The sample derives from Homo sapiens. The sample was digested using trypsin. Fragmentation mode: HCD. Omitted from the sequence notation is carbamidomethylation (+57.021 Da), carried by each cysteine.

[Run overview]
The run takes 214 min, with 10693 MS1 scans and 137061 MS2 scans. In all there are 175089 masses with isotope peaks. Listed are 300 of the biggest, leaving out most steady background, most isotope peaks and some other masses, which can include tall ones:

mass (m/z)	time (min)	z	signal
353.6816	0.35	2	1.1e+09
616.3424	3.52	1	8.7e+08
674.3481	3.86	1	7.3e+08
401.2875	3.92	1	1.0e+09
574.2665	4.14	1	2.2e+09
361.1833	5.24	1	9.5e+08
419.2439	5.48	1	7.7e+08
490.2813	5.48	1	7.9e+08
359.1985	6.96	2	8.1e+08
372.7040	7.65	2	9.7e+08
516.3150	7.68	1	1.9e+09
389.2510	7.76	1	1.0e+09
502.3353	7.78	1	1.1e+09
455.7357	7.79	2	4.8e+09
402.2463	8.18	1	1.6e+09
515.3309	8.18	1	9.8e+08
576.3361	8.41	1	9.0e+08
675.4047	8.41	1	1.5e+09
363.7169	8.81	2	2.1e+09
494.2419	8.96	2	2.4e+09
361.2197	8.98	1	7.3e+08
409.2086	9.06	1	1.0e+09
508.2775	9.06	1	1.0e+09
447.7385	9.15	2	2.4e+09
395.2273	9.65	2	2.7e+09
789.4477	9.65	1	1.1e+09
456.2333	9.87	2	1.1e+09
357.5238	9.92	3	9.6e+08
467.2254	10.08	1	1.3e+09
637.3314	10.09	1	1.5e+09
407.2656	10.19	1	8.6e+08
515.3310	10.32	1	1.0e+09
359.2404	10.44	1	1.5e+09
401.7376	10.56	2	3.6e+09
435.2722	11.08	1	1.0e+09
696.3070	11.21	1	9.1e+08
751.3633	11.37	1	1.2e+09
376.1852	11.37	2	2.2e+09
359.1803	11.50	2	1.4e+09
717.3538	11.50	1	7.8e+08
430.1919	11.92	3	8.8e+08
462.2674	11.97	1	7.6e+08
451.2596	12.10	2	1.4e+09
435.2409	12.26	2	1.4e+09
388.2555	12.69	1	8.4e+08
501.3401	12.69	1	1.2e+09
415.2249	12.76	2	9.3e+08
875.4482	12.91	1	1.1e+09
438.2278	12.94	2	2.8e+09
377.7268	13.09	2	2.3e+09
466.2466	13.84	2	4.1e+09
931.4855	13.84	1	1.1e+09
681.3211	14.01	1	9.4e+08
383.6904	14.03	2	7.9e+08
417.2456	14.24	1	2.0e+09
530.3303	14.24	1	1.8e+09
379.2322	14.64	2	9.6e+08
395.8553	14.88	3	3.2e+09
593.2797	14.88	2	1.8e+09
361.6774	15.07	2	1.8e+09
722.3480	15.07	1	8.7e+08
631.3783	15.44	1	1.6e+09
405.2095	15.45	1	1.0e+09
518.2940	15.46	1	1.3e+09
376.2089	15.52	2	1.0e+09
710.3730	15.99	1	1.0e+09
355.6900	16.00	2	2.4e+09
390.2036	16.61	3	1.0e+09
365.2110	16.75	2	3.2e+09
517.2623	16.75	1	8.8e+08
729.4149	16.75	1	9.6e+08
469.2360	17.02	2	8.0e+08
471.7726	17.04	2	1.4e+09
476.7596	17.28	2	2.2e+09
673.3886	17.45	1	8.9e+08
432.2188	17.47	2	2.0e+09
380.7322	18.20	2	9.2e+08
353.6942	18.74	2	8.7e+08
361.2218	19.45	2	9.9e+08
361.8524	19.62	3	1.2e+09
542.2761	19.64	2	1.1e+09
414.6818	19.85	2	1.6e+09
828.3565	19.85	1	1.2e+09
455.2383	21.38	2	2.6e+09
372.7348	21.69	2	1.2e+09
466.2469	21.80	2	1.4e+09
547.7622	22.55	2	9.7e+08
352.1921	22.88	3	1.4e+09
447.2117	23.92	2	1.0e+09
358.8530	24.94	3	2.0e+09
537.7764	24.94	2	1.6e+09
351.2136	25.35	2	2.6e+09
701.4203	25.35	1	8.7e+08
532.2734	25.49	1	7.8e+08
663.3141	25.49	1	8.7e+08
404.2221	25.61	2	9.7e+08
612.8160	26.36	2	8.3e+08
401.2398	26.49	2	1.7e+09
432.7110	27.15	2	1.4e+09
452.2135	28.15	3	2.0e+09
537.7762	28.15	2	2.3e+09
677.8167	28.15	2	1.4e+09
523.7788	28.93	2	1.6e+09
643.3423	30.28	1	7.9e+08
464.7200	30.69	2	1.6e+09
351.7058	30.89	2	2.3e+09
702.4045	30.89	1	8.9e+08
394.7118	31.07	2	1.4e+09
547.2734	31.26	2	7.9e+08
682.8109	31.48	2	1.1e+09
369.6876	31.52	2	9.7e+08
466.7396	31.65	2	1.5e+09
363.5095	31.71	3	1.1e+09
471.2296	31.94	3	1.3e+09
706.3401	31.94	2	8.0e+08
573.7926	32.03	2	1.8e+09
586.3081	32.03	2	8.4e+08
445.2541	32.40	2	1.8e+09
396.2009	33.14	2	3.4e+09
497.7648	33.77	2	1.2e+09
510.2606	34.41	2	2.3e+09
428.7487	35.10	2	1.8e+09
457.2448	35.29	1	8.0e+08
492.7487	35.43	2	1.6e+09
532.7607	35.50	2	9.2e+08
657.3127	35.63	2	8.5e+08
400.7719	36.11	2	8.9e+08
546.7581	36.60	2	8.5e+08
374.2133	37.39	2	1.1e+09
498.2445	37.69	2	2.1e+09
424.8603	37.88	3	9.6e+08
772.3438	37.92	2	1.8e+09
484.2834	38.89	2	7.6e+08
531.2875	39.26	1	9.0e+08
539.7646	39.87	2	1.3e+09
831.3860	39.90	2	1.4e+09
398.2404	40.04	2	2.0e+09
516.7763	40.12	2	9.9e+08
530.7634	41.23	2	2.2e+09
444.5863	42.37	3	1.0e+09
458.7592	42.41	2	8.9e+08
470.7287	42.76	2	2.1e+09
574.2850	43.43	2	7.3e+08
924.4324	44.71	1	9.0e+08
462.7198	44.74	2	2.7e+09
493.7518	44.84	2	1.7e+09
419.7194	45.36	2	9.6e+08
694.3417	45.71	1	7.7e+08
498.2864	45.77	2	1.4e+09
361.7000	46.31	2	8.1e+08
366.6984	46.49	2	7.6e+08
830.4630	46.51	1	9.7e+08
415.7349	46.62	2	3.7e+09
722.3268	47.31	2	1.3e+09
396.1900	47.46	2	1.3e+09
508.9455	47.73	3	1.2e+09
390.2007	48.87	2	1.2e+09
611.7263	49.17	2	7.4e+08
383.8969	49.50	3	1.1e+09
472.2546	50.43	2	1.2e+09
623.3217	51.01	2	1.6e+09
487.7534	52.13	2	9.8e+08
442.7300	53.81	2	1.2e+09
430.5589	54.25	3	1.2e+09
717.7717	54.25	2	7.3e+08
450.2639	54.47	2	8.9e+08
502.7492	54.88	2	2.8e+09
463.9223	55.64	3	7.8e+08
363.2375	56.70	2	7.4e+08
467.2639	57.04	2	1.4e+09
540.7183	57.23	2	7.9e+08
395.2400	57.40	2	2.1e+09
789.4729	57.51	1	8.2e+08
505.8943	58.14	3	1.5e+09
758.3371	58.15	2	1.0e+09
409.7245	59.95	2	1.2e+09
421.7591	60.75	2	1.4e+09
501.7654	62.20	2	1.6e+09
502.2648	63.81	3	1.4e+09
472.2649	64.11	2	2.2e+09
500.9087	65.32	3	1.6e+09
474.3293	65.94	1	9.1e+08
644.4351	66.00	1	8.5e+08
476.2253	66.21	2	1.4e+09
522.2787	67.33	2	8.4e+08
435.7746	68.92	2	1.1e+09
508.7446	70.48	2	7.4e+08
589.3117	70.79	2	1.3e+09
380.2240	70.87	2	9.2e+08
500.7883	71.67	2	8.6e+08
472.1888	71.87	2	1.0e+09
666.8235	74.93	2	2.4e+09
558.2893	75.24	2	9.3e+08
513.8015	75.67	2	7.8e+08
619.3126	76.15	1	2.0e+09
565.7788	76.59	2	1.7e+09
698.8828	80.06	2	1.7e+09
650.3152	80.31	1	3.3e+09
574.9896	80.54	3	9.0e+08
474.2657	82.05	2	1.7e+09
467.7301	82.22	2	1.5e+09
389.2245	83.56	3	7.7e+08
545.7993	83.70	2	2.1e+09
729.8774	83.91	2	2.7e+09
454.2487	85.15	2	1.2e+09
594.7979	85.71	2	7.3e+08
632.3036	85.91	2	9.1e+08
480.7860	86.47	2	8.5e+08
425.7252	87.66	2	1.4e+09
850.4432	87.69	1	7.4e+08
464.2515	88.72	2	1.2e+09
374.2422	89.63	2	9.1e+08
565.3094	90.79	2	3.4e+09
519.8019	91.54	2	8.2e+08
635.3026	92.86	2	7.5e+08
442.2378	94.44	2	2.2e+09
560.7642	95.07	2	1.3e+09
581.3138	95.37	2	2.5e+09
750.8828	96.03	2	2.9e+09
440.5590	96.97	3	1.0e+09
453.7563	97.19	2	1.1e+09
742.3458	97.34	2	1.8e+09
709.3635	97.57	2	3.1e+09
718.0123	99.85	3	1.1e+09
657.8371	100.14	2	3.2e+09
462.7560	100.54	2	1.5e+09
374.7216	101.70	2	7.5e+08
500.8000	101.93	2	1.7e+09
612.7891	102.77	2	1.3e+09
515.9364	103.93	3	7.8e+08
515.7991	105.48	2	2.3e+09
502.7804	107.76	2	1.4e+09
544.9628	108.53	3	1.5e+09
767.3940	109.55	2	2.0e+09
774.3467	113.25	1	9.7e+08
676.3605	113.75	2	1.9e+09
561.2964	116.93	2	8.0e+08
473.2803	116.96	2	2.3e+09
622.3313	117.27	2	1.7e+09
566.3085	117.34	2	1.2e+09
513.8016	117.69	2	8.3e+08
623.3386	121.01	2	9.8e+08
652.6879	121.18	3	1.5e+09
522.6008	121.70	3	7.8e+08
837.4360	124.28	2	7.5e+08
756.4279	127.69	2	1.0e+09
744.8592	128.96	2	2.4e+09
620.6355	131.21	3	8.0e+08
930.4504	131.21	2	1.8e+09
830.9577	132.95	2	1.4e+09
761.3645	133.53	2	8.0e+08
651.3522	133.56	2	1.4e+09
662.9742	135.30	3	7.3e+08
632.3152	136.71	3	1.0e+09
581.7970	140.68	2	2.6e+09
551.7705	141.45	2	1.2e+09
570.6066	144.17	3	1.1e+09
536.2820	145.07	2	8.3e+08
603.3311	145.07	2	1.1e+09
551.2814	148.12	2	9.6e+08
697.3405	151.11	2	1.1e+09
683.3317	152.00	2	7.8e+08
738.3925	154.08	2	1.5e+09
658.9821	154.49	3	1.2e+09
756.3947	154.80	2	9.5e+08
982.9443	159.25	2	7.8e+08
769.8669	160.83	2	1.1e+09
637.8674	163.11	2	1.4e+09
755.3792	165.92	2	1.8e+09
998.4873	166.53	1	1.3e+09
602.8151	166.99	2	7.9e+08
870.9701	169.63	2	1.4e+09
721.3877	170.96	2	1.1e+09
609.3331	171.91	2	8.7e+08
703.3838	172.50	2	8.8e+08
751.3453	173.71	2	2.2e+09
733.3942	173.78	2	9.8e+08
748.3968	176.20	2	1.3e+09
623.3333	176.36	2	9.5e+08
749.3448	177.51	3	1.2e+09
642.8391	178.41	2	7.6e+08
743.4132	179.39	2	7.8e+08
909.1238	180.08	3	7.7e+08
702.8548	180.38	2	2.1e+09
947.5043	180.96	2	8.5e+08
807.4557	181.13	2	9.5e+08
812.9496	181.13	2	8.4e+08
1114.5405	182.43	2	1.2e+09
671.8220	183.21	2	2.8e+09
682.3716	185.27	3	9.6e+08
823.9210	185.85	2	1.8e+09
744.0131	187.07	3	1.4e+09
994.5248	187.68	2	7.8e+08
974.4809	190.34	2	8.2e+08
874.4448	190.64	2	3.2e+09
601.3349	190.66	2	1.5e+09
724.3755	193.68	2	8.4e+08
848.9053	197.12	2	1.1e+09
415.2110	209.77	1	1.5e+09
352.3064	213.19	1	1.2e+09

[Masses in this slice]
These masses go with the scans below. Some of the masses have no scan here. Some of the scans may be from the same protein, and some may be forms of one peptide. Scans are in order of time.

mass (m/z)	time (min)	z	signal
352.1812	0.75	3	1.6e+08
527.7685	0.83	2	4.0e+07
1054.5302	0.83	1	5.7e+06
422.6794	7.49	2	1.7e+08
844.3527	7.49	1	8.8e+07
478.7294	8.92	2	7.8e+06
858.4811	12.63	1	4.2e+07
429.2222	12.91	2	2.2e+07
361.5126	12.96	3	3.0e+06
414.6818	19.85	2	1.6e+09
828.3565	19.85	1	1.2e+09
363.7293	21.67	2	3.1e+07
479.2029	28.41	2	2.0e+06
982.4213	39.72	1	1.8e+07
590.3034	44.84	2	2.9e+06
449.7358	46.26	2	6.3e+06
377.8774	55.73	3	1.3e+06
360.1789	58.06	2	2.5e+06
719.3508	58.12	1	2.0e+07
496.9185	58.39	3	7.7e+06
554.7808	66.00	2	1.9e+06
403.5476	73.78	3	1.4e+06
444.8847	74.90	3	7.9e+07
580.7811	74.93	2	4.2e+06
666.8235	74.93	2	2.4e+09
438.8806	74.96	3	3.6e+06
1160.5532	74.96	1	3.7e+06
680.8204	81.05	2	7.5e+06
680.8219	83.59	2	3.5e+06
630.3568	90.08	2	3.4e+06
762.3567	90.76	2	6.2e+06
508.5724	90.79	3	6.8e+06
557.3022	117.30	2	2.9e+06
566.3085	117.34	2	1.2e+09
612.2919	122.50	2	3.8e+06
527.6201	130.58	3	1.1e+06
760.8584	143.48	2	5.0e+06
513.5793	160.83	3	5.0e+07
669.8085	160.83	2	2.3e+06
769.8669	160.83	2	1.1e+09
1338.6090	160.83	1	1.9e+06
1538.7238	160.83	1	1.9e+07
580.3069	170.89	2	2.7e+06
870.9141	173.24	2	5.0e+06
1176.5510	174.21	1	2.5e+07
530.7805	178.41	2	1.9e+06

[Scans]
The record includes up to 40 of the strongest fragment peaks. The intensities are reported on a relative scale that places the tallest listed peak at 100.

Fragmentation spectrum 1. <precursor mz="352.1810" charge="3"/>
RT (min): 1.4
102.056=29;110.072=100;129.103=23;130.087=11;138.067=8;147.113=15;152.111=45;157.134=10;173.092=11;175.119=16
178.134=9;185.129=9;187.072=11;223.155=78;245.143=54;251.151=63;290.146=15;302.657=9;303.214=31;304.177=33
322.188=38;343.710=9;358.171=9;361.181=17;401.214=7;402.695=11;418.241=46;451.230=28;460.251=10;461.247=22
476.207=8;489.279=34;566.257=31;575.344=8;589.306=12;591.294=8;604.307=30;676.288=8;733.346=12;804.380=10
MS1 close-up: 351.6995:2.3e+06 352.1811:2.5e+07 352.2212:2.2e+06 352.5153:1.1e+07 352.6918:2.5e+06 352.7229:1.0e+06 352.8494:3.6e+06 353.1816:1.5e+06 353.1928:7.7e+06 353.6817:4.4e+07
Peak annotations: y1 147.113; y2 303.214; y2²⁺ 152.111; y3 418.241; y4 489.279; y4²⁺ 245.143; y5 604.307; y5²⁺ 302.657; y6 733.346; y7 804.380; y7²⁺ 402.695; b2 251.151; b3 322.188; b4 451.230; b5 566.257; y1-H2O 129.103; y1-NH3 130.087; y3-NH3 401.214; y6-H2O²⁺ 358.171; b3-H2O 304.177; a2 223.155; internal IA-CO 157.134; internal IA 185.129; internal DA 187.072; immonium E 102.056; immonium H 110.072
Plausible peptides: {"HIAEDADRK": "very strong"}
Source protein: Tropomyosin alpha-1 chain (TPM1, P09493)

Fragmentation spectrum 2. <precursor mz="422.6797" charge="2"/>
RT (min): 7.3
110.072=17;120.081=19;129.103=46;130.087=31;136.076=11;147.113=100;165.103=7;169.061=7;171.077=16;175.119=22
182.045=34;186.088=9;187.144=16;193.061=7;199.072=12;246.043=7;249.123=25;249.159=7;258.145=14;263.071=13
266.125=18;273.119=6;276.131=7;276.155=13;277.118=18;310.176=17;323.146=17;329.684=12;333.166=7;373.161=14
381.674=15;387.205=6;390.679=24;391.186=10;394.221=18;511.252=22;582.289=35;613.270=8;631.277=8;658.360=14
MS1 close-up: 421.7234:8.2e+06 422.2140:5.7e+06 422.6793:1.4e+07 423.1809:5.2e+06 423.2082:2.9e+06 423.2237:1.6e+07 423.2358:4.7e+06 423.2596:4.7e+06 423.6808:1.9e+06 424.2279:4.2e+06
Peak annotations: y1 147.113; y2 310.176; y4 511.252; y5 582.289; b2 263.071; y1-H2O 129.103; y1-NH3 130.087; b2-CH4SO 199.072; precursor-CH4SO²⁺ 390.679; internal ASN 273.119; immonium Y 136.076
Plausible peptides: {"DM(+15.99)ASNYK": "strong"}
Source protein: Myoglobin (MB, P02144)

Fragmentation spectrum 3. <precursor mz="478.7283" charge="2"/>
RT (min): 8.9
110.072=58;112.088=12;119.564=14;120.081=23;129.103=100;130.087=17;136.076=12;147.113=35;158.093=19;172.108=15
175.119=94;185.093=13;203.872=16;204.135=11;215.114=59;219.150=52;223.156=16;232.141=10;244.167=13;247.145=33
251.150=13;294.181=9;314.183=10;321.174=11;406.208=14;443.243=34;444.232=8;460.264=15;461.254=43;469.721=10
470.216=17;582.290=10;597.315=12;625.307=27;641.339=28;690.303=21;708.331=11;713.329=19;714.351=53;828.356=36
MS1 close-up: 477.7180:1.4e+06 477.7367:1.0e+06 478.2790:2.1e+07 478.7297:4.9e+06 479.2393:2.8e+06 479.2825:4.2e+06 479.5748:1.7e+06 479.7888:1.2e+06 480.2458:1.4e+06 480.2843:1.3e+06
Peak annotations: y1 147.113; y5 582.290; y6 713.329; y7 828.356; y1-H2O 129.103; y1-NH3 130.087; y3-H2O 406.208; precursor-H2O²⁺ 469.721; precursor-NH3²⁺ 470.216; immonium Y 136.076
Plausible peptides: {"KDMASNYK": "very strong"}
Source protein: Myoglobin (MB, P02144)

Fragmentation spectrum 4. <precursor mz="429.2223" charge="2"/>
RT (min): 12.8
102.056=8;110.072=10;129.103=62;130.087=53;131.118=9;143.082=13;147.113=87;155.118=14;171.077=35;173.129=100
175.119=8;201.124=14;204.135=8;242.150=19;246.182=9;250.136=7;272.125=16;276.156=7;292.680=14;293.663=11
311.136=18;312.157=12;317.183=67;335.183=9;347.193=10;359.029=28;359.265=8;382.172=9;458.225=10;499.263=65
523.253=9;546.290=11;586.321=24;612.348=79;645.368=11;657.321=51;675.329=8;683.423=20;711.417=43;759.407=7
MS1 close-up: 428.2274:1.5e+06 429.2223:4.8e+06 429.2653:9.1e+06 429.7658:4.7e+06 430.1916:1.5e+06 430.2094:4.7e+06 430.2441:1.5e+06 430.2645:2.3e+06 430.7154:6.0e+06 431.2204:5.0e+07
Peak annotations: y1 147.113; y2 276.156; y3 347.193; y5 546.290; y6 657.321; b2 201.124; b3 312.157; y1-H2O 129.103; y1-NH3 130.087; y4-NH3 458.225; a2 173.129; internal E(-18.01)AQ 311.136; internal E(-18.01)AQA 382.172; immonium E 102.056
Plausible peptides: {"SLE(-18.01)AQAEK": "strong"}
Source protein: Tropomyosin alpha-1 chain (TPM1, P09493) (or a close relative)

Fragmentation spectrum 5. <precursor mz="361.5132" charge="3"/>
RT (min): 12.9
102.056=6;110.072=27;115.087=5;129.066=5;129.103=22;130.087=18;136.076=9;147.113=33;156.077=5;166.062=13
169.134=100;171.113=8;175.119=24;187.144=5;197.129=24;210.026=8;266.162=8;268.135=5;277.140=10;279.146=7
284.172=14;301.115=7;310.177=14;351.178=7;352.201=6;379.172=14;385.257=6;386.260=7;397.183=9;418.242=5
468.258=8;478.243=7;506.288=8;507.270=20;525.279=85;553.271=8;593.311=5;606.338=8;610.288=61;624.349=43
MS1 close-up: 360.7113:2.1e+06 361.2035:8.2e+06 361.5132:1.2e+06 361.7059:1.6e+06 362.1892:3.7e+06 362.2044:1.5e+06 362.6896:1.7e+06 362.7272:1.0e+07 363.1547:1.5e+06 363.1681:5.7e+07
Peak annotations: nothing assigned
Plausible peptides: unassigned

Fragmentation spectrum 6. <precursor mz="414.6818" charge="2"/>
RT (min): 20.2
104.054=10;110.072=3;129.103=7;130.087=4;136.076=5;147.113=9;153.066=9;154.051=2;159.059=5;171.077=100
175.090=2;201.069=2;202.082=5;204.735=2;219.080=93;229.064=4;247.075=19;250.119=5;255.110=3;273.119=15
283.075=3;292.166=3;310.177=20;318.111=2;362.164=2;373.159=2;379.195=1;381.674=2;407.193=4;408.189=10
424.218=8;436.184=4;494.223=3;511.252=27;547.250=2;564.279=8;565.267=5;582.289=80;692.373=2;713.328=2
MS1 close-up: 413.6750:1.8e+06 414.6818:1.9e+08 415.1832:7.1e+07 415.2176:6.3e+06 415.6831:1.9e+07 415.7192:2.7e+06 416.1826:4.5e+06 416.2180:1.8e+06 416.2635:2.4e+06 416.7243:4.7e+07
Compared with scan 2, the neutral mass is about 16.00 Da lighter. The peaks in common include that scan's y1, y2, y4 and y5. Moved by the same mass: scan 2's b2 to 247.075.
Peak annotations: y1 147.113; y2 310.177; y3 424.218; y4 511.252; y5 582.289; y6 713.328; b2 247.075; b3 318.111; y1-H2O 129.103; y1-NH3 130.087; y2-H2O 292.166; y3-NH3 407.193; y4-NH3 494.223; y5-H2O 564.279; y5-NH3 565.267; b2-H2O 229.064; a2 219.080; internal SN 202.082; internal ASN-H2O 255.110; internal ASN 273.119; internal ASNY 436.184; immonium M 104.054; immonium Y 136.076
Plausible peptides: {"DMASNYK": "very strong"}
Source protein: Myoglobin (MB, P02144)

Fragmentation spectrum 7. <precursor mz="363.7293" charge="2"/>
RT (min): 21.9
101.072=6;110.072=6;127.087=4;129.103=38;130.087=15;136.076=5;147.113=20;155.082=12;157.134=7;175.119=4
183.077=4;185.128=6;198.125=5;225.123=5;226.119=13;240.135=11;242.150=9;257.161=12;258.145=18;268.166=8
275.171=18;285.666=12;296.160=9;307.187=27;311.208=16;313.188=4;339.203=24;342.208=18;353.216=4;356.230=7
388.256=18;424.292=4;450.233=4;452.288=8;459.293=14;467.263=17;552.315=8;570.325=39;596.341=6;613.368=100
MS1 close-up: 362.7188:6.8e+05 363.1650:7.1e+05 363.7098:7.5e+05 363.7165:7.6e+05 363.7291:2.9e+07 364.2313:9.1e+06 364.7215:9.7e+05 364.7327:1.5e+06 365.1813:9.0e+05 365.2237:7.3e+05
Peak annotations: y1 147.113; y2 275.171; y3 388.256; y4 459.293; y6 613.368; y6²⁺ 307.187; b2 185.128; b3 268.166; b4 339.203; b5 452.288; y1-H2O 129.103; y1-NH3 130.087; y2-H2O 257.161; y2-NH3 258.145; y6-NH3 596.341; a2 157.134; a4 311.208; a5 424.292; internal AT(-18.01)-CO 127.087; internal AT(-18.01) 155.082; internal AT(-18.01)A 226.119; internal LQ 242.150; internal ALQ 313.188; immonium Q 101.072
Plausible peptides: {"LAT(-18.01)ALQK": "strong"}
Source protein: Tropomyosin alpha-1 chain (TPM1, P09493) (or a close relative)

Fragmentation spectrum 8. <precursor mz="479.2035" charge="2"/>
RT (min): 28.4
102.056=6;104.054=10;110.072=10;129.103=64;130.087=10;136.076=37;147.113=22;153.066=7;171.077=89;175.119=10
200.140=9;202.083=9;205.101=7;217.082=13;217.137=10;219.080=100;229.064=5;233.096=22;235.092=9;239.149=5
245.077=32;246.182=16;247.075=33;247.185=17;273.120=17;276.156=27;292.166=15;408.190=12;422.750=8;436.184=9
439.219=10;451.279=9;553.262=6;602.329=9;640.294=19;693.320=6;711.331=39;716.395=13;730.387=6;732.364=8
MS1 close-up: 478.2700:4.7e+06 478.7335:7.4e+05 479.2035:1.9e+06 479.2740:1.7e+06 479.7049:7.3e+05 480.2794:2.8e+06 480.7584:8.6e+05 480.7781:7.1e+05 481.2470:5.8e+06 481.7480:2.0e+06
Relative to scan 6, this peptide measures about 129.04 Da heavier. Shared peaks include that scan's b2. Shifted by that mass: scan 6's y1 to 276.156 (y2 here), y2 to 439.219 (y3 here), y3 to 553.262 (y4 here), y4 to 640.294 (y5 here), y5 to 711.331 (y6 here).
Peak annotations: y2 276.156; y3 439.219; y4 553.262; y5 640.294; y6 711.331; b2 247.075; y6-H2O 693.320; b2-H2O 229.064; a2 219.080; internal ASN 273.120; internal ASNY 436.184; immonium E 102.056; immonium M 104.054; immonium Y 136.076
Plausible peptides: {"DMASNYKE": "very strong"}
Source protein: Myoglobin (MB, P02144)

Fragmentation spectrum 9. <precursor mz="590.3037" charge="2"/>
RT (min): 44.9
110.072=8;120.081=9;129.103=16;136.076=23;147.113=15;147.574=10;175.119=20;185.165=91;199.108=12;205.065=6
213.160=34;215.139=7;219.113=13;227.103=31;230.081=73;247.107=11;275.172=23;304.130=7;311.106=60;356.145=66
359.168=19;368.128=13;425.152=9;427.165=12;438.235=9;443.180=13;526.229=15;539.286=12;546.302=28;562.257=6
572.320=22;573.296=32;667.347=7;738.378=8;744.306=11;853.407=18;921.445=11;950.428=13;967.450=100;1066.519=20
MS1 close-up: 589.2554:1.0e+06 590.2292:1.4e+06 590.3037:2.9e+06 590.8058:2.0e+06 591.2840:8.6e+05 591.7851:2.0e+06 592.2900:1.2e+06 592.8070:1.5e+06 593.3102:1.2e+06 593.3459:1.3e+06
Peak annotations: y1 147.113; y4 438.235; y5 539.286; y6 667.347; y7 738.378; y8 853.407; y9 967.450; y10 1066.519; b2 213.160; y1-H2O 129.103; y9-NH3 950.428; a2 185.165; immonium F 120.081
Plausible peptides: {"IVNS(+27.99)AQTGSFK": "strong"}
Source protein: ATP synthase F(0) complex subunit g, mitochondrial (ATP5MG, O75964)

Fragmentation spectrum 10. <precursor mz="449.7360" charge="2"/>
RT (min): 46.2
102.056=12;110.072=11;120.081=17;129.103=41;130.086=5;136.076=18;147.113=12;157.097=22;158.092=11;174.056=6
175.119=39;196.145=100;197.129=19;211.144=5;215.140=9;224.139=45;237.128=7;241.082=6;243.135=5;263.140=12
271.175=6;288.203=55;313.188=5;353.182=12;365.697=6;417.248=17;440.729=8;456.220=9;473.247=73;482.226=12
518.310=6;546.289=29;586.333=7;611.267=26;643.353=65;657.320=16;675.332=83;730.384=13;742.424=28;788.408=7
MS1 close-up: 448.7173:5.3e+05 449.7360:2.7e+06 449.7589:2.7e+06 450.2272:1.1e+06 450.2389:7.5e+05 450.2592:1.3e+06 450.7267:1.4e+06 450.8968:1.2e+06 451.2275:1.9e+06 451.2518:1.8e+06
Peak annotations: nothing assigned
Plausible peptides: no peptide assigned

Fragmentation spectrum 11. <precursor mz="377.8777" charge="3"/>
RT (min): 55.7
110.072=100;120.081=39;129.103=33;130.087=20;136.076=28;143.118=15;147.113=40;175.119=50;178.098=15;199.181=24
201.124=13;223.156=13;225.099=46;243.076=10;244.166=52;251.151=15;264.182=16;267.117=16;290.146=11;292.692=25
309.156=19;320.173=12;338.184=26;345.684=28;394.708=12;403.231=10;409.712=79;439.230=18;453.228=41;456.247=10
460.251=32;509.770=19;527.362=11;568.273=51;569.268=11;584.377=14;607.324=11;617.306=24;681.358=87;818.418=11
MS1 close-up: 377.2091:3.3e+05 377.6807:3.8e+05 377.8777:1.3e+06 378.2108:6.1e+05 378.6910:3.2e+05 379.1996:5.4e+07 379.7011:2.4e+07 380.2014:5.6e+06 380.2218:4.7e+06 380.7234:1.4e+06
Peak annotations: y1 175.119; y2 338.184; y3 439.230; y4 568.273; y5 681.358; y6 818.418; y6²⁺ 409.712; y7²⁺ 453.228; y8²⁺ 509.770; y2-H2O 320.173; a2 199.181; internal LS 201.124; internal HL-CO 223.156; internal SH 225.099; internal HL 251.151; immonium H 110.072; immonium Y 136.076
Plausible peptides: {"ILSHLETYR": "very strong"}
Source protein: Cytochrome c oxidase subunit 8A, mitochondrial (COX8A, P10176)

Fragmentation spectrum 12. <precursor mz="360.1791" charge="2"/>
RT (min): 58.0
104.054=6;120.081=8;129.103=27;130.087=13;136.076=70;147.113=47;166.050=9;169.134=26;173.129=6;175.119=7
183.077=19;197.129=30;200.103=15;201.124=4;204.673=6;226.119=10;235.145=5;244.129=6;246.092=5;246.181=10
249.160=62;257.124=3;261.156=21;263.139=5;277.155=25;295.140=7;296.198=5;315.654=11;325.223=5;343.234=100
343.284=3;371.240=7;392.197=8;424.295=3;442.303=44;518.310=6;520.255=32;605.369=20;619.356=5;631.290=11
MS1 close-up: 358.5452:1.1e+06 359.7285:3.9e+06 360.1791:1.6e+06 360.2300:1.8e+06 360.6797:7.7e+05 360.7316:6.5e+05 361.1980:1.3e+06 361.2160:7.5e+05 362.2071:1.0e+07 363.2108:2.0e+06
Peak annotations: y1 147.113; y2 261.156; y3 392.197; y5 520.255; b2 200.103; b3 257.124; y1-H2O 129.103; y1-NH3 130.087; y2-NH3 244.129; y6-NH3 631.290; b2-NH3 183.077; immonium M 104.054
Plausible peptides: {"AQGAMNK": "very strong"}
Source protein: Myoglobin (MB, P02144)

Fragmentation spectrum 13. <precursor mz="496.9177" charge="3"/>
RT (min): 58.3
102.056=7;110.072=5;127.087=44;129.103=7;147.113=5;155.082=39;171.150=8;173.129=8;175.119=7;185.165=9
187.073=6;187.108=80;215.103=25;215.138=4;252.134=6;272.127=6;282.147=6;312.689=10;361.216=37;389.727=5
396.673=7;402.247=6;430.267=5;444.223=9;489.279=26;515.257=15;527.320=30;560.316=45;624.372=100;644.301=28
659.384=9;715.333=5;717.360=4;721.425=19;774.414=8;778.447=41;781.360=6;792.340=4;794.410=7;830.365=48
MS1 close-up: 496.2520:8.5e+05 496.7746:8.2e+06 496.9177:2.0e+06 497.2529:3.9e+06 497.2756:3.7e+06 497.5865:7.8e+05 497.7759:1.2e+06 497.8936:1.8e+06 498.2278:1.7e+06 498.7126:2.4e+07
Peak annotations: y1 175.119; y3 402.247; y4 489.279; y5 560.316; y6 659.384; y7 774.414; b7 715.333; b8 830.365; internal AEA 272.127; immonium E 102.056
Plausible peptides: {"KAT(+27.99)DAEADVASLNR": "moderate", "(+27.99)-KATDAEADVASLNR": "very weak"}
Source protein: Tropomyosin alpha-1 chain (TPM1, P09493) (or a close relative)

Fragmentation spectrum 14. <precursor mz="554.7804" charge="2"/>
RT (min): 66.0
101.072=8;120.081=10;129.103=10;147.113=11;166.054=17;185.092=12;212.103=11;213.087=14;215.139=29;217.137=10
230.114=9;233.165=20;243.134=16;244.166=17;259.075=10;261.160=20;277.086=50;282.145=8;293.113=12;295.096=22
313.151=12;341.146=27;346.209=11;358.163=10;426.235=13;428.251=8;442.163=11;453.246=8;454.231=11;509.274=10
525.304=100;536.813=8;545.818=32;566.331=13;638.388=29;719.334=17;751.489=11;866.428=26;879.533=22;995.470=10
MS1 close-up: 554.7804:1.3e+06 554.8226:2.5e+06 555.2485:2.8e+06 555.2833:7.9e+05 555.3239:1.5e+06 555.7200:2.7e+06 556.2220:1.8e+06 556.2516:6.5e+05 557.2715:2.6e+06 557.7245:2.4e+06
Peak annotations: y1 147.113; y3 346.209; y4 509.274; y7 866.428; y8 995.470; b2 243.134; b3 358.163; y1-H2O 129.103; a2 215.139; immonium Q 101.072
Plausible peptides: {"LEDELYAQK": "very strong"}
Source protein: Tropomyosin alpha-1 chain (TPM1, P09493) (or a close relative)

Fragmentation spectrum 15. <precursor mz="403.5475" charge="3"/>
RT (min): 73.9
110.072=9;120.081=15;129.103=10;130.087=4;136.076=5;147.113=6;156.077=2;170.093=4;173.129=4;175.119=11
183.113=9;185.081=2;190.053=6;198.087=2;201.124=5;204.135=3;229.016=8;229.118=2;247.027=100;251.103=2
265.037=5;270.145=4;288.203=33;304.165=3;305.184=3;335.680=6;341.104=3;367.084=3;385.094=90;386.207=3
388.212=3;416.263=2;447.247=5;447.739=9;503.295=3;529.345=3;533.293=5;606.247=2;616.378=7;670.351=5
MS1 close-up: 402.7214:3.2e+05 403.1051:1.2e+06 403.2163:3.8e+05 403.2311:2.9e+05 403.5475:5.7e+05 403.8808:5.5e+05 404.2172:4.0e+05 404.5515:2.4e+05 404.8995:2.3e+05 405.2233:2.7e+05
Peak annotations: y1 175.119; y5 670.351; y5²⁺ 335.680; a2 183.113; immonium H 110.072
Plausible peptides: {"(-17.03)-QVQSLMVHQR": "very weak"}
Source protein: SWI/SNF-related matrix-associated actin-dependent regulator of chromatin subfamily E member 1 (SMARCE1, Q969G3), if the peptide is right

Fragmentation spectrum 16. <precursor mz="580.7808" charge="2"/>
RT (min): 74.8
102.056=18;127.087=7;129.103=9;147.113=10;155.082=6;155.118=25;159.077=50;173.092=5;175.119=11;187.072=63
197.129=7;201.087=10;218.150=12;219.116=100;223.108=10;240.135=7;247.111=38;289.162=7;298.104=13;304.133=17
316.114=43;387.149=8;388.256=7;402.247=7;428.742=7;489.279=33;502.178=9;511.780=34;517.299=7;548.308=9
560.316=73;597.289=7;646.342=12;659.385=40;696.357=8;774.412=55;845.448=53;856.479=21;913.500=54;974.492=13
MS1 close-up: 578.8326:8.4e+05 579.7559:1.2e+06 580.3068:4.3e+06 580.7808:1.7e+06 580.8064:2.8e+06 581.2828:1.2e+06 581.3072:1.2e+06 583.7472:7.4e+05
Peak annotations: y1 175.119; y2 289.162; y3 402.247; y4 489.279; y5 560.316; y6 659.385; y7 774.412; y8 845.448; y9 974.492; b2 187.072; b3 316.114; b4 387.149; b5 502.178; b3-H2O 298.104; a2 159.077; internal AE-CO 173.092; internal AE 201.087; immonium E 102.056
Plausible peptides: {"DAEADVASLNR": "very strong"}
Source protein: Tropomyosin alpha-1 chain (TPM1, P09493) (or a close relative)

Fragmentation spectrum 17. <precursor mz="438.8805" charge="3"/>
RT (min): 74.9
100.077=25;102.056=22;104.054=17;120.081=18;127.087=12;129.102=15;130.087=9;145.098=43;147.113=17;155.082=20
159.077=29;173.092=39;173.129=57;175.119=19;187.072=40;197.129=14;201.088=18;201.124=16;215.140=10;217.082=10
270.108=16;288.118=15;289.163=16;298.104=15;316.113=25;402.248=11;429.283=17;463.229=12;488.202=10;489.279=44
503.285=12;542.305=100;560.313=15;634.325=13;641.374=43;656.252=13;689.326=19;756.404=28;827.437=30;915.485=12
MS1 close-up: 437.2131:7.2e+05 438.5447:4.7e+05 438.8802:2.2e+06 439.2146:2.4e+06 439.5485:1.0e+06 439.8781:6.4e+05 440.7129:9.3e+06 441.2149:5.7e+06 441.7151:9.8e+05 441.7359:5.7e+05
Peak annotations: nothing assigned
Plausible peptides: unknown

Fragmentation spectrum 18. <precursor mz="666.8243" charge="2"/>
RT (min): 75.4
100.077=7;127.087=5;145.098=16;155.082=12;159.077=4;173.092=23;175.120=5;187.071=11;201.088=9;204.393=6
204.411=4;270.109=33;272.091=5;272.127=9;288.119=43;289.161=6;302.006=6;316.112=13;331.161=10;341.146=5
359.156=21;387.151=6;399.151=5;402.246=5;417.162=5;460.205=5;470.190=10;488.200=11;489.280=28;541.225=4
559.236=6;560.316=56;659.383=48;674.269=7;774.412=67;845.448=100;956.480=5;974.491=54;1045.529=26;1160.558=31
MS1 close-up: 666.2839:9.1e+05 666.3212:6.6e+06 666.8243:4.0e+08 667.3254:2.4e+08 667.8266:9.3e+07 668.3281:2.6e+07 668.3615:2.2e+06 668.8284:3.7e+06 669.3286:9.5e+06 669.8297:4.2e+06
Against scan 16, this peptide measures about 172.09 Da heavier. The two peak together, so the shorter may have broken off the longer in the ion source. The peaks in common include that scan's y2, y3, y4, y5, y6, y7, y8 and y9. Shifted by that mass: scan 16's b2 to 359.156 (b4 here), b3 to 488.200 (b5 here), b4 to 559.236 (b6 here), b5 to 674.269 (b7 here).
Peak annotations: y1 175.120; y2 289.161; y3 402.246; y4 489.280; y5 560.316; y6 659.383; y7 774.412; y8 845.448; y9 974.491; y10 1045.529; y11 1160.558; b2 173.092; b3 288.119; b4 359.156; b5 488.200; b6 559.236; b7 674.269; y9-H2O 956.480; b2-H2O 155.082; b3-H2O 270.109; b4-H2O 341.146; b5-H2O 470.190; b6-H2O 541.225; a2 145.098; a4 331.161; a5 460.205; internal AS 159.077; internal DA 187.071; internal AE 201.088; internal DAE 316.112; internal DAEA 387.151; internal TDAE 417.162
Plausible peptides: {"ATDAEADVASLNR": "very strong"}
Source protein: Tropomyosin alpha-1 chain (TPM1, P09493) (or a close relative)

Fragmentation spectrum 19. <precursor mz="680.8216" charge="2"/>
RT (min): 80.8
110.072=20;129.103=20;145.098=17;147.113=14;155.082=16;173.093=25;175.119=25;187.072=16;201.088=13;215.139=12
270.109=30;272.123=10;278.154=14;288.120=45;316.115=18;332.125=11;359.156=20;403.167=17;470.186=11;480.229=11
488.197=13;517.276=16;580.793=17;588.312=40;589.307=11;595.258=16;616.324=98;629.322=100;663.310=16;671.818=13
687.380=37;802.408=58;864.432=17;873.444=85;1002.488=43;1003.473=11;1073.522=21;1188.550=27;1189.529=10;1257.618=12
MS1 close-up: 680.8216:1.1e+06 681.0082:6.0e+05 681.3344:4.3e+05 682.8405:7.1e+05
Against scan 18, the neutral mass is about 27.99 Da heavier. Shared peaks include scan 18's b2, b3, b4, b5 and y1. Moved by the same mass: scan 18's y4 to 517.276, y5 to 588.312, y6 to 687.380, y7 to 802.408, y8 to 873.444.
Peak annotations: y1 175.119; y4 517.276; y5 588.312; y6 687.380; y7 802.408; y8 873.444; y9 1002.488; y10 1073.522; y11 1188.550; b2 173.093; b3 288.120; b4 359.156; b5 488.197; b2-H2O 155.082; b3-H2O 270.109; b5-H2O 470.186; a2 145.098; precursor-H2O²⁺ 671.818; internal DA 187.072; internal AE 201.088; internal AEA 272.123; internal DAE 316.115
Plausible peptides: {"ATDAEADVAS(+27.99)LNR": "strong"}
Source protein: Tropomyosin alpha-1 chain (TPM1, P09493) (or a close relative)

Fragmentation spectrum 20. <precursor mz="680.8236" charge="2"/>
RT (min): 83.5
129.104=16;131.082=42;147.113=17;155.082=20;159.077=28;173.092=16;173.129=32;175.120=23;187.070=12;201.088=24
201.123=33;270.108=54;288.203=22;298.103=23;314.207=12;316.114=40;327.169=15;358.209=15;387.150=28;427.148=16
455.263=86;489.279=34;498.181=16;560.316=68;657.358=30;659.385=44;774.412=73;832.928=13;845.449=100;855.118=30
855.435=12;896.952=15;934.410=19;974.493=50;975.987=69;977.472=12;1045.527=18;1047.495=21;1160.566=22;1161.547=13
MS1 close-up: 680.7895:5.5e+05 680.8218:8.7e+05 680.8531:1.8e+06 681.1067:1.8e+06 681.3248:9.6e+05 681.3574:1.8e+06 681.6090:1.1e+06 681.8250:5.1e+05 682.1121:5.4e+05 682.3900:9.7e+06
Against scan 18, the neutral mass is about 28.00 Da heavier. The peaks in common include scan 18's y4, y5, y6, y7, y8, y9, y10 and y11. Shifted by that mass: that scan's b2 to 201.088, b3 to 316.114, b4 to 387.150.
Peak annotations: y1 175.120; y4 489.279; y5 560.316; y6 659.385; y7 774.412; y8 845.449; y9 974.493; y10 1045.527; y11 1160.566; b2 201.088; b3 316.114; b4 387.150; b3-H2O 298.103; b5-H2O 498.181; a2 173.092; internal AS-CO 131.082; internal AS 159.077; internal SL-CO 173.129; internal DA 187.070; internal SL 201.123
Plausible peptides: {"(+27.99)-ATDAEADVASLNR": "weak", "AT(+27.99)DAEADVASLNR": "very weak"}
Source protein: Tropomyosin alpha-1 chain (TPM1, P09493) (or a close relative)

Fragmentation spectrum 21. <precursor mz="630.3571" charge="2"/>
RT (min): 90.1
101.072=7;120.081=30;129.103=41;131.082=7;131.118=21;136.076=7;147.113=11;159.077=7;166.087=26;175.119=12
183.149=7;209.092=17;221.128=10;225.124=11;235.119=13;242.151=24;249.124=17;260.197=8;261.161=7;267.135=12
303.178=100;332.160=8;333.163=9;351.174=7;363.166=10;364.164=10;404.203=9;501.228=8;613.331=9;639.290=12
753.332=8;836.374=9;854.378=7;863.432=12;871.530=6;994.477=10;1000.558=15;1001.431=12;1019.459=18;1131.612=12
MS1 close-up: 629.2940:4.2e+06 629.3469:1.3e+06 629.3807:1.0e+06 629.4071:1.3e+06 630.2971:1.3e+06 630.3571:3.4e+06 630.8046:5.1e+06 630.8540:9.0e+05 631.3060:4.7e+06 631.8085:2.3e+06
Peak annotations: y1 147.113; y2 260.197; y7 871.530; y8 1000.558; y9 1131.612; y1-H2O 129.103; immonium Q 101.072
Plausible peptides: {"KMELQEIQLK": "weak", "KMEIQEIQLK": "weak"}
Source protein: Tropomyosin alpha-1 chain (TPM1, P09493) (or a close relative)

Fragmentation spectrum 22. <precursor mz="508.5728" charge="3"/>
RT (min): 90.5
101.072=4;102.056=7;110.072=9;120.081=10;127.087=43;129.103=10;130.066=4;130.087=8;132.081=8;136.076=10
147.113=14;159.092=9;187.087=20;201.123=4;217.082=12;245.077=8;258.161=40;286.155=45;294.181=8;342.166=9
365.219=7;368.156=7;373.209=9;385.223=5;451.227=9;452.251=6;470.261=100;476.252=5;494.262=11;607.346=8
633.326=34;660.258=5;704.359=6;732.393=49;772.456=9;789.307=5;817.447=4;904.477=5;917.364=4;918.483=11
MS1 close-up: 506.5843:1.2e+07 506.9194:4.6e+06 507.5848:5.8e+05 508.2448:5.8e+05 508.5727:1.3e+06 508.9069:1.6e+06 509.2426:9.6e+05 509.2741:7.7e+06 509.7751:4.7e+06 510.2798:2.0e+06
Peak annotations: y1 147.113; y2 294.181; y3 365.219; y4 494.262; y5 607.346; b3 368.156; b5 660.258; b6 789.307; b7 917.364; y1-H2O 129.103; y1-NH3 130.087; y4-H2O 476.252; immonium Q 101.072; immonium E 102.056; immonium H 110.072; immonium F 120.081; immonium Y 136.076
Plausible peptides: {"TEHYEEQIEAFK": "very strong"}
Source protein: Complement component C9 (C9, P02748)

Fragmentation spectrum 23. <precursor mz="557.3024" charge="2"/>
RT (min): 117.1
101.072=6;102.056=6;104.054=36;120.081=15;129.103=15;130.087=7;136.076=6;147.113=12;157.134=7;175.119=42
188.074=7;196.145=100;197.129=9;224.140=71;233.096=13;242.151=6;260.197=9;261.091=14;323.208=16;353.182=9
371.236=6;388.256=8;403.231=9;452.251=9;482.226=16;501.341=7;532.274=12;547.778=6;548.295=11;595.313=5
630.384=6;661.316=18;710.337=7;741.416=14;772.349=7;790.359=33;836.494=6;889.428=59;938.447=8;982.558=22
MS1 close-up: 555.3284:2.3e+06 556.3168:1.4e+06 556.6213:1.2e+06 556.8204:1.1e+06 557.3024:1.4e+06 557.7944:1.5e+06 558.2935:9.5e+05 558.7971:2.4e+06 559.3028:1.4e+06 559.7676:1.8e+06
Peak annotations: nothing assigned
Plausible peptides: none found

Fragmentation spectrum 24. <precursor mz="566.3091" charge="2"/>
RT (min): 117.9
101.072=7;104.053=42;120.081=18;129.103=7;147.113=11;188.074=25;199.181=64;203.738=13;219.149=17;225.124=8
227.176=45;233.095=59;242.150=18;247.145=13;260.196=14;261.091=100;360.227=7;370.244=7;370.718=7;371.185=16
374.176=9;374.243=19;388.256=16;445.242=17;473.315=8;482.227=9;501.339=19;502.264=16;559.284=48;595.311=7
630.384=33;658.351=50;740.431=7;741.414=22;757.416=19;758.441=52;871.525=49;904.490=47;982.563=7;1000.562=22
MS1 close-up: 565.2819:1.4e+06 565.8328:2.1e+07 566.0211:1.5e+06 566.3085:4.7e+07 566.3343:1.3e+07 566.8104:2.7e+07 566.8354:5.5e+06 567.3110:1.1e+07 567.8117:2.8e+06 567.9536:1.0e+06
Peak annotations: y1 147.113; y2 260.196; y3 388.256; y4 501.339; y5 630.384; y6 758.441; y7 871.525; y8 1000.562; b2 261.091; b3 374.176; y1-H2O 129.103; y3-H2O 370.244; y6-H2O 740.431; y6-NH3 741.414; y6-H2O²⁺ 370.718; y8-H2O 982.563; a2 233.095; internal LQ 242.150; immonium Q 101.072; immonium M 104.053
Plausible peptides: {"MELQEIQLK": "weak", "MEIQEIQLK": "weak"}
Source protein: Tropomyosin alpha-1 chain (TPM1, P09493) (or a close relative)
Apparently also in the isolation window: IIFVVGGPGSGK (2+), giving b2 227.176; b3 374.243; y5 445.242; b4 473.315; y6 502.264; y7 559.284; y8 658.351; y9 757.416; y10 904.490

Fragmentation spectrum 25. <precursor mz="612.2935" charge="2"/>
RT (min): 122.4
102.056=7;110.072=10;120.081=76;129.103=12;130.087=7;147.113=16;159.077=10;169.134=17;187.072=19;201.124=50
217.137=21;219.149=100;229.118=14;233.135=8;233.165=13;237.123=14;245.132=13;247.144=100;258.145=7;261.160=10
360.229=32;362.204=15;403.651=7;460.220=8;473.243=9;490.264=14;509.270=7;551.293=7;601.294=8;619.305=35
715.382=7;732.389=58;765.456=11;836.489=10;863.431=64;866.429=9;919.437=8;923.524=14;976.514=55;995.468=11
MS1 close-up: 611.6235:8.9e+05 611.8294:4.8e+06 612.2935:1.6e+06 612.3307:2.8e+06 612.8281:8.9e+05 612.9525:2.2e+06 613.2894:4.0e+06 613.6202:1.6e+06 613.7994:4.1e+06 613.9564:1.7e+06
Relative to scan 14, the neutral mass is about 115.03 Da heavier. Shared peaks include scan 14's y1, y4, y7 and y8.
Peak annotations: y1 147.113; y4 509.270; y7 866.429; y8 995.468; b2 229.118; y1-H2O 129.103; y1-NH3 130.087; y2-NH3 258.145; a2 201.124; immonium E 102.056
Plausible peptides: {"DLEDELYAQK": "strong"}
Source protein: Tropomyosin alpha-1 chain (TPM1, P09493) (or a close relative)

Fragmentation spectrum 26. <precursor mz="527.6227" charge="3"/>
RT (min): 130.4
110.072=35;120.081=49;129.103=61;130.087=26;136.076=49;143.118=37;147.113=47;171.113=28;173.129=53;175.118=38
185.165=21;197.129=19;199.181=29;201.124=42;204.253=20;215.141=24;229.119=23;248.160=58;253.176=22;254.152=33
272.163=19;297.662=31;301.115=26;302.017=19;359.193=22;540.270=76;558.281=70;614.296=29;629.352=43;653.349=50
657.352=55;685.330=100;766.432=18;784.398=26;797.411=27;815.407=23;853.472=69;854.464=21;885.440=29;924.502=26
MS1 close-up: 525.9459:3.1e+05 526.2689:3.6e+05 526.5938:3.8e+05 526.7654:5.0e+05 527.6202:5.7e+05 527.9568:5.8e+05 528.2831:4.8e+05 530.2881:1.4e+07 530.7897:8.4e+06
Peak annotations: y1 147.113; y2 248.160; y4 540.270; y5 653.349; y6 766.432; y7 853.472; y8 924.502; b4 558.281; b5 657.352; b7 815.407; y1-H2O 129.103; y1-NH3 130.087; y3-H2O 359.193; b7-H2O 797.411; a5 629.352; internal VA-CO 143.118; internal VA 171.113; internal SL-CO 173.129; internal SL 201.124; internal ASL-H2O 254.152; internal ASL 272.163; immonium Y 136.076
Plausible peptides: {"RPW(+3.99)NVASLIYETK": "strong"}
Source protein: Complement component C9 (C9, P02748)

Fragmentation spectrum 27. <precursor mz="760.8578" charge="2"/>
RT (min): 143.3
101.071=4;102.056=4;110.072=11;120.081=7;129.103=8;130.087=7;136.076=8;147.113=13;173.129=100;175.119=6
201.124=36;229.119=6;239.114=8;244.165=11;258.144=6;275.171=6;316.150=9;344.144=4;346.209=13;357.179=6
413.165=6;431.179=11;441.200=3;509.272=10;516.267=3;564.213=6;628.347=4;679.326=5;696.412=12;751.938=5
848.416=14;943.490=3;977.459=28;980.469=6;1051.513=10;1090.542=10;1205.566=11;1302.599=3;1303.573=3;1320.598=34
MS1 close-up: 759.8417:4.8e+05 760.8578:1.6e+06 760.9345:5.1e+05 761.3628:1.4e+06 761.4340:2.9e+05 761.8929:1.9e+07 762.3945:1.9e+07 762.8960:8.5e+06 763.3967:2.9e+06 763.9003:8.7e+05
Compared with scan 14, this peptide measures about 412.15 Da heavier. Recurring here: that scan's y1, y3 and y4.
Peak annotations: y1 147.113; y2 275.171; y3 346.209; y4 509.272; y7 848.416; y8 977.459; y9 1090.542; y10 1205.566; y11 1320.598; b2 201.124; b3 316.150; b4 431.179; y1-H2O 129.103; y1-NH3 130.087; y2-NH3 258.144; y11-NH3 1303.573; b4-H2O 413.165; a2 173.129; internal ID 229.119; internal IDD 344.144; immonium Q 101.071; immonium E 102.056; immonium Y 136.076
Plausible peptides: {"SIDDLED(-18.01)ELYAQK": "weak", "SIDDLEDE(-18.01)LYAQK": "very weak"}
Source protein: Tropomyosin alpha-1 chain (TPM1, P09493)

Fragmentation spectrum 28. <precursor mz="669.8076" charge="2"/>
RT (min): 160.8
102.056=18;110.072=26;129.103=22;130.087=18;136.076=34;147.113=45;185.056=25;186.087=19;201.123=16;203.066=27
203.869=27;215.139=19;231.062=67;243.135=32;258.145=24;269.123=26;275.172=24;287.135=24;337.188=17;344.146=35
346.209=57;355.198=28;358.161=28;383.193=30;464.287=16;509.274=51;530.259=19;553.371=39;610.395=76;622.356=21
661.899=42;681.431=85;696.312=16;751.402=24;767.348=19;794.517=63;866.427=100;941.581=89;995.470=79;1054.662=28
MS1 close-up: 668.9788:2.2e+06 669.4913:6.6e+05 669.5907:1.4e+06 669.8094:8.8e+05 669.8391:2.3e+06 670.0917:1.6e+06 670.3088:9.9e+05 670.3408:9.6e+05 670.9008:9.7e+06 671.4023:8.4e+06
Relative to scan 25, this peptide measures about 115.03 Da heavier. Recurring here: scan 25's y1, y4, y7 and y8. Shifted by that mass: scan 25's b2 to 344.146 (b3 here).
Peak annotations: y1 147.113; y2 275.172; y3 346.209; y4 509.274; y5 622.356; y6 751.402; y7 866.427; y8 995.470; b2 231.062; b3 344.146; y1-H2O 129.103; y1-NH3 130.087; y2-NH3 258.145; a2 203.066; internal LE-CO 215.139; internal LE 243.135; internal DLE 358.161; immonium E 102.056; immonium Y 136.076
Plausible peptides: {"DDLEDELYAQK": "very strong"}
Source protein: Tropomyosin alpha-1 chain (TPM1, P09493) (or a close relative)

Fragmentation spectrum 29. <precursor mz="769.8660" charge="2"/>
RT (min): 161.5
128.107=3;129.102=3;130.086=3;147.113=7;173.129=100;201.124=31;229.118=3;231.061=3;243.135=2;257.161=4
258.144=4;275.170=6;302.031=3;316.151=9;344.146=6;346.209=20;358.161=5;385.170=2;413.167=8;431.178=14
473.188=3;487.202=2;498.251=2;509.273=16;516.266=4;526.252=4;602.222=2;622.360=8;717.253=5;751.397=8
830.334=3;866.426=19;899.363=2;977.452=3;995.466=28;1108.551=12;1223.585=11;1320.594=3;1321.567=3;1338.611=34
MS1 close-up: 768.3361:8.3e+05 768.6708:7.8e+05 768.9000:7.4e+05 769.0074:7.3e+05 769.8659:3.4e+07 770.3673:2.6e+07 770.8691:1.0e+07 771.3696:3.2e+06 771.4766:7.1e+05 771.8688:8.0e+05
Against scan 28, this peptide measures about 200.12 Da heavier. The two peak together, so the shorter may have broken off the longer in the ion source. Shared peaks include scan 28's y1, y2, y3, y4, y5, y6, y7 and y8. Shifted by that mass: that scan's b2 to 431.178 (b4 here).
Peak annotations: y1 147.113; y2 275.170; y3 346.209; y4 509.273; y5 622.360; y6 751.397; y7 866.426; y8 995.466; y9 1108.551; y10 1223.585; y11 1338.611; b2 201.124; b3 316.151; b4 431.178; y1-H2O 129.102; y1-NH3 130.086; y2-H2O 257.161; y2-NH3 258.144; y8-H2O 977.452; y11-H2O 1320.594; y11-NH3 1321.567; b4-H2O 413.167; b5-H2O 526.252; b8-H2O 899.363; a2 173.129; internal ID 229.118; internal DD 231.061; internal LE 243.135; internal IDD 344.146; internal DLE 358.161; internal DDLE 473.188; internal LEDE 487.202
Plausible peptides: {"SIDDLEDELYAQK": "very strong"}
Source protein: Tropomyosin alpha-1 chain (TPM1, P09493)

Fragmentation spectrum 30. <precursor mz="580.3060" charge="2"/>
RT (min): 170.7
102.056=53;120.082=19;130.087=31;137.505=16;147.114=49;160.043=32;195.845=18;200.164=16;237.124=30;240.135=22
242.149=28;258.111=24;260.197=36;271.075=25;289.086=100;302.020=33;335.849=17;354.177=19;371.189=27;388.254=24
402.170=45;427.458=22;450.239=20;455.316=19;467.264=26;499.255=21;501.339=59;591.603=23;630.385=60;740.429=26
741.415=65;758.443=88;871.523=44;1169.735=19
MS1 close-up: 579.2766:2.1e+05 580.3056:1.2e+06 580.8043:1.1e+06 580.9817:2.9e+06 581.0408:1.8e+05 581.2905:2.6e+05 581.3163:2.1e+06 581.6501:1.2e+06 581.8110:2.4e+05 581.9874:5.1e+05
Peak annotations: y1 147.114; y2 260.197; y3 388.254; y4 501.339; y5 630.385; y6 758.443; y7 871.523; b1 160.043; b2 289.086; b3 402.170; y1-NH3 130.087; y6-H2O 740.429; y6-NH3 741.415; b2-H2O 271.075; internal LQ 242.149; internal QE 258.111; internal QEIQ 499.255; immonium E 102.056
Plausible peptides: {"(+27.99)-MELQEIQLK": "weak", "(+27.99)-MEIQEIQLK": "weak"}
Source protein: Tropomyosin alpha-1 chain (TPM1, P09493) (or a close relative)

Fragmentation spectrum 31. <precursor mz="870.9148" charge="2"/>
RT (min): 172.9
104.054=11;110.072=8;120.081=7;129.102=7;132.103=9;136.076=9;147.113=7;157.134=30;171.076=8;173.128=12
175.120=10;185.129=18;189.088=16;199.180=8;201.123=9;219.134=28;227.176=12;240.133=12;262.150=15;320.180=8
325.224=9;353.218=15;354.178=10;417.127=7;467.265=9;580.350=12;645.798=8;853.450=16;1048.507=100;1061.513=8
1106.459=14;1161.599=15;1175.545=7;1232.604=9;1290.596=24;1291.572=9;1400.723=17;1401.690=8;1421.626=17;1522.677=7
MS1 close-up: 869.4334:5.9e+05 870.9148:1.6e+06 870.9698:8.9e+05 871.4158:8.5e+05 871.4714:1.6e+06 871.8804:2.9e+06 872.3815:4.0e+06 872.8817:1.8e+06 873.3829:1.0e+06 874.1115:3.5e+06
Peak annotations: y1 132.103; y2 219.134; y3 320.180; b2 185.129; b10 1061.513; b12 1290.596; b12²⁺ 645.798; b13 1421.626; b14 1522.677; y2-H2O 201.123; a2 157.134; immonium M 104.054; immonium H 110.072
Plausible peptides: {"AISEELD(-18.01)HALNDMTSI": "very weak", "AIS(-18.01)EELDHALNDMTSI": "very weak", "AISE(-18.01)ELDHALNDMTSI": "very weak", "AISEE(-18.01)LDHALNDMTSI": "very weak"}
Source protein: Tropomyosin alpha-1 chain (TPM1, P09493) (or a close relative), if the peptide is right

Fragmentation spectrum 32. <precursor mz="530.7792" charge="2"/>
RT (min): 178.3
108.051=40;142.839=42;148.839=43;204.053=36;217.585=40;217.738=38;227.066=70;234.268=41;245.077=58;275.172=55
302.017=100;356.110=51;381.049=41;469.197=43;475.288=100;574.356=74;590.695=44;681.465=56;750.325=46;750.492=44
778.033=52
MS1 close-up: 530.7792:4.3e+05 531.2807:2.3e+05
Peak annotations: y2 275.172; y4 475.288; y5 574.356; b2 245.077; b2-H2O 227.066; b3-H2O 356.110; b4-H2O 469.197
Plausible peptides: {"EDELVSLQK": "very strong"}
Source protein: Tropomyosin alpha-1 chain (TPM1, P09493)

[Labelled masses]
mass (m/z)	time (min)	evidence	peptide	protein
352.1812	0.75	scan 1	HIAEDADRK	TPM1
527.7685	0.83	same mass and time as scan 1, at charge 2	HIAEDADRK	TPM1
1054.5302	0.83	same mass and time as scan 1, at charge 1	HIAEDADRK	TPM1
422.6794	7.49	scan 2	DM(+15.99)ASNYK	MB
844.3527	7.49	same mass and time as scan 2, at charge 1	DM(+15.99)ASNYK	MB
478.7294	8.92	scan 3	KDMASNYK	MB
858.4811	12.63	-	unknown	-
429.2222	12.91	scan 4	SLE(-18.01)AQAEK	TPM1 (or a close relative)
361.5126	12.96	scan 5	unknown	-
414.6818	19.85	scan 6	DMASNYK	MB
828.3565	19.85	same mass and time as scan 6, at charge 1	DMASNYK	MB
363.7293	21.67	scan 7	LAT(-18.01)ALQK	TPM1 (or a close relative)
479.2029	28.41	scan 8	DMASNYKE	MB
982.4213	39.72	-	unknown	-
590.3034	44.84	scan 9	IVNS(+27.99)AQTGSFK	ATP5MG
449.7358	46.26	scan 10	unknown	-
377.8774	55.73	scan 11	ILSHLETYR	COX8A
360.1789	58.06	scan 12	AQGAMNK	MB
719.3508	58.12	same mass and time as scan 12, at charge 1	AQGAMNK	MB
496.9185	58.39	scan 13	KAT(+27.99)DAEADVASLNR (site uncertain)	TPM1 (or a close relative)
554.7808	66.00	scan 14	LEDELYAQK	TPM1 (or a close relative)
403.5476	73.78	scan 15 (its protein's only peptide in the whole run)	(-17.03)-QVQSLMVHQR (only a guess)	SMARCE1, if the peptide is right (rests on one peptide)
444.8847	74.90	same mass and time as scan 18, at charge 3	ATDAEADVASLNR	TPM1 (or a close relative)
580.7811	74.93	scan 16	DAEADVASLNR	TPM1 (or a close relative)
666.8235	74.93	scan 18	ATDAEADVASLNR	TPM1 (or a close relative)
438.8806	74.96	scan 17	unknown	-
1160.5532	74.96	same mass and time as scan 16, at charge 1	DAEADVASLNR	TPM1 (or a close relative)
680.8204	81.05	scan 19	ATDAEADVAS(+27.99)LNR	TPM1 (or a close relative)
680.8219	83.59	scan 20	(+27.99)-ATDAEADVASLNR (site uncertain)	TPM1 (or a close relative)
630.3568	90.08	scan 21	KMELQEIQLK (I or L uncertain)	TPM1 (or a close relative)
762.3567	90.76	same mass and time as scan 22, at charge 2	TEHYEEQIEAFK	C9
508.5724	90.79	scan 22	TEHYEEQIEAFK	C9
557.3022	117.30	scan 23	unknown	-
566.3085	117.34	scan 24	MELQEIQLK (I or L uncertain)	TPM1 (or a close relative)
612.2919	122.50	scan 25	DLEDELYAQK	TPM1 (or a close relative)
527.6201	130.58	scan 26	RPW(+3.99)NVASLIYETK	C9
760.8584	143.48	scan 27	SIDDLED(-18.01)ELYAQK (site uncertain)	TPM1
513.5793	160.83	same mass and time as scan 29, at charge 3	SIDDLEDELYAQK	TPM1
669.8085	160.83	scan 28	DDLEDELYAQK	TPM1 (or a close relative)
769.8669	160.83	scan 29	SIDDLEDELYAQK	TPM1
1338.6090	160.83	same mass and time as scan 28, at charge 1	DDLEDELYAQK	TPM1 (or a close relative)
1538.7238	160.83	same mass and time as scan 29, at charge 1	SIDDLEDELYAQK	TPM1
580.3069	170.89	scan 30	(+27.99)-MELQEIQLK (I or L uncertain)	TPM1 (or a close relative)
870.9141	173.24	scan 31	AISEELD(-18.01)HALNDMTSI (only a guess)	TPM1 (or a close relative), if the peptide is right
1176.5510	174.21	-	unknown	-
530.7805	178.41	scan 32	EDELVSLQK	TPM1

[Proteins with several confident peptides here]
- Scans 1, 4, 7, 13, 14, 16, 18, 19, 20, 21, 24, 25, 27, 28, 29, 30 and 32: 13 peptides of Tropomyosin alpha-1 chain (TPM1, P09493). These scans cover residues 40-48, 77-90, 106-112, 140-149, 153-161, 206-213 and 252-264 of its 284 residues. 10 of the peptides could also come from a close relative. Scan 31 may belong here too.
- Scans 2, 3, 6, 8 and 12: 4 peptides of Myoglobin (MB, P02144). These scans cover residues 128-134 and 141-149 of its 154 residues.
- Scans 22 and 26: 2 peptides of Complement component C9 (C9, P02748). These scans cover residues 195-207 and 214-225 of its 559 residues.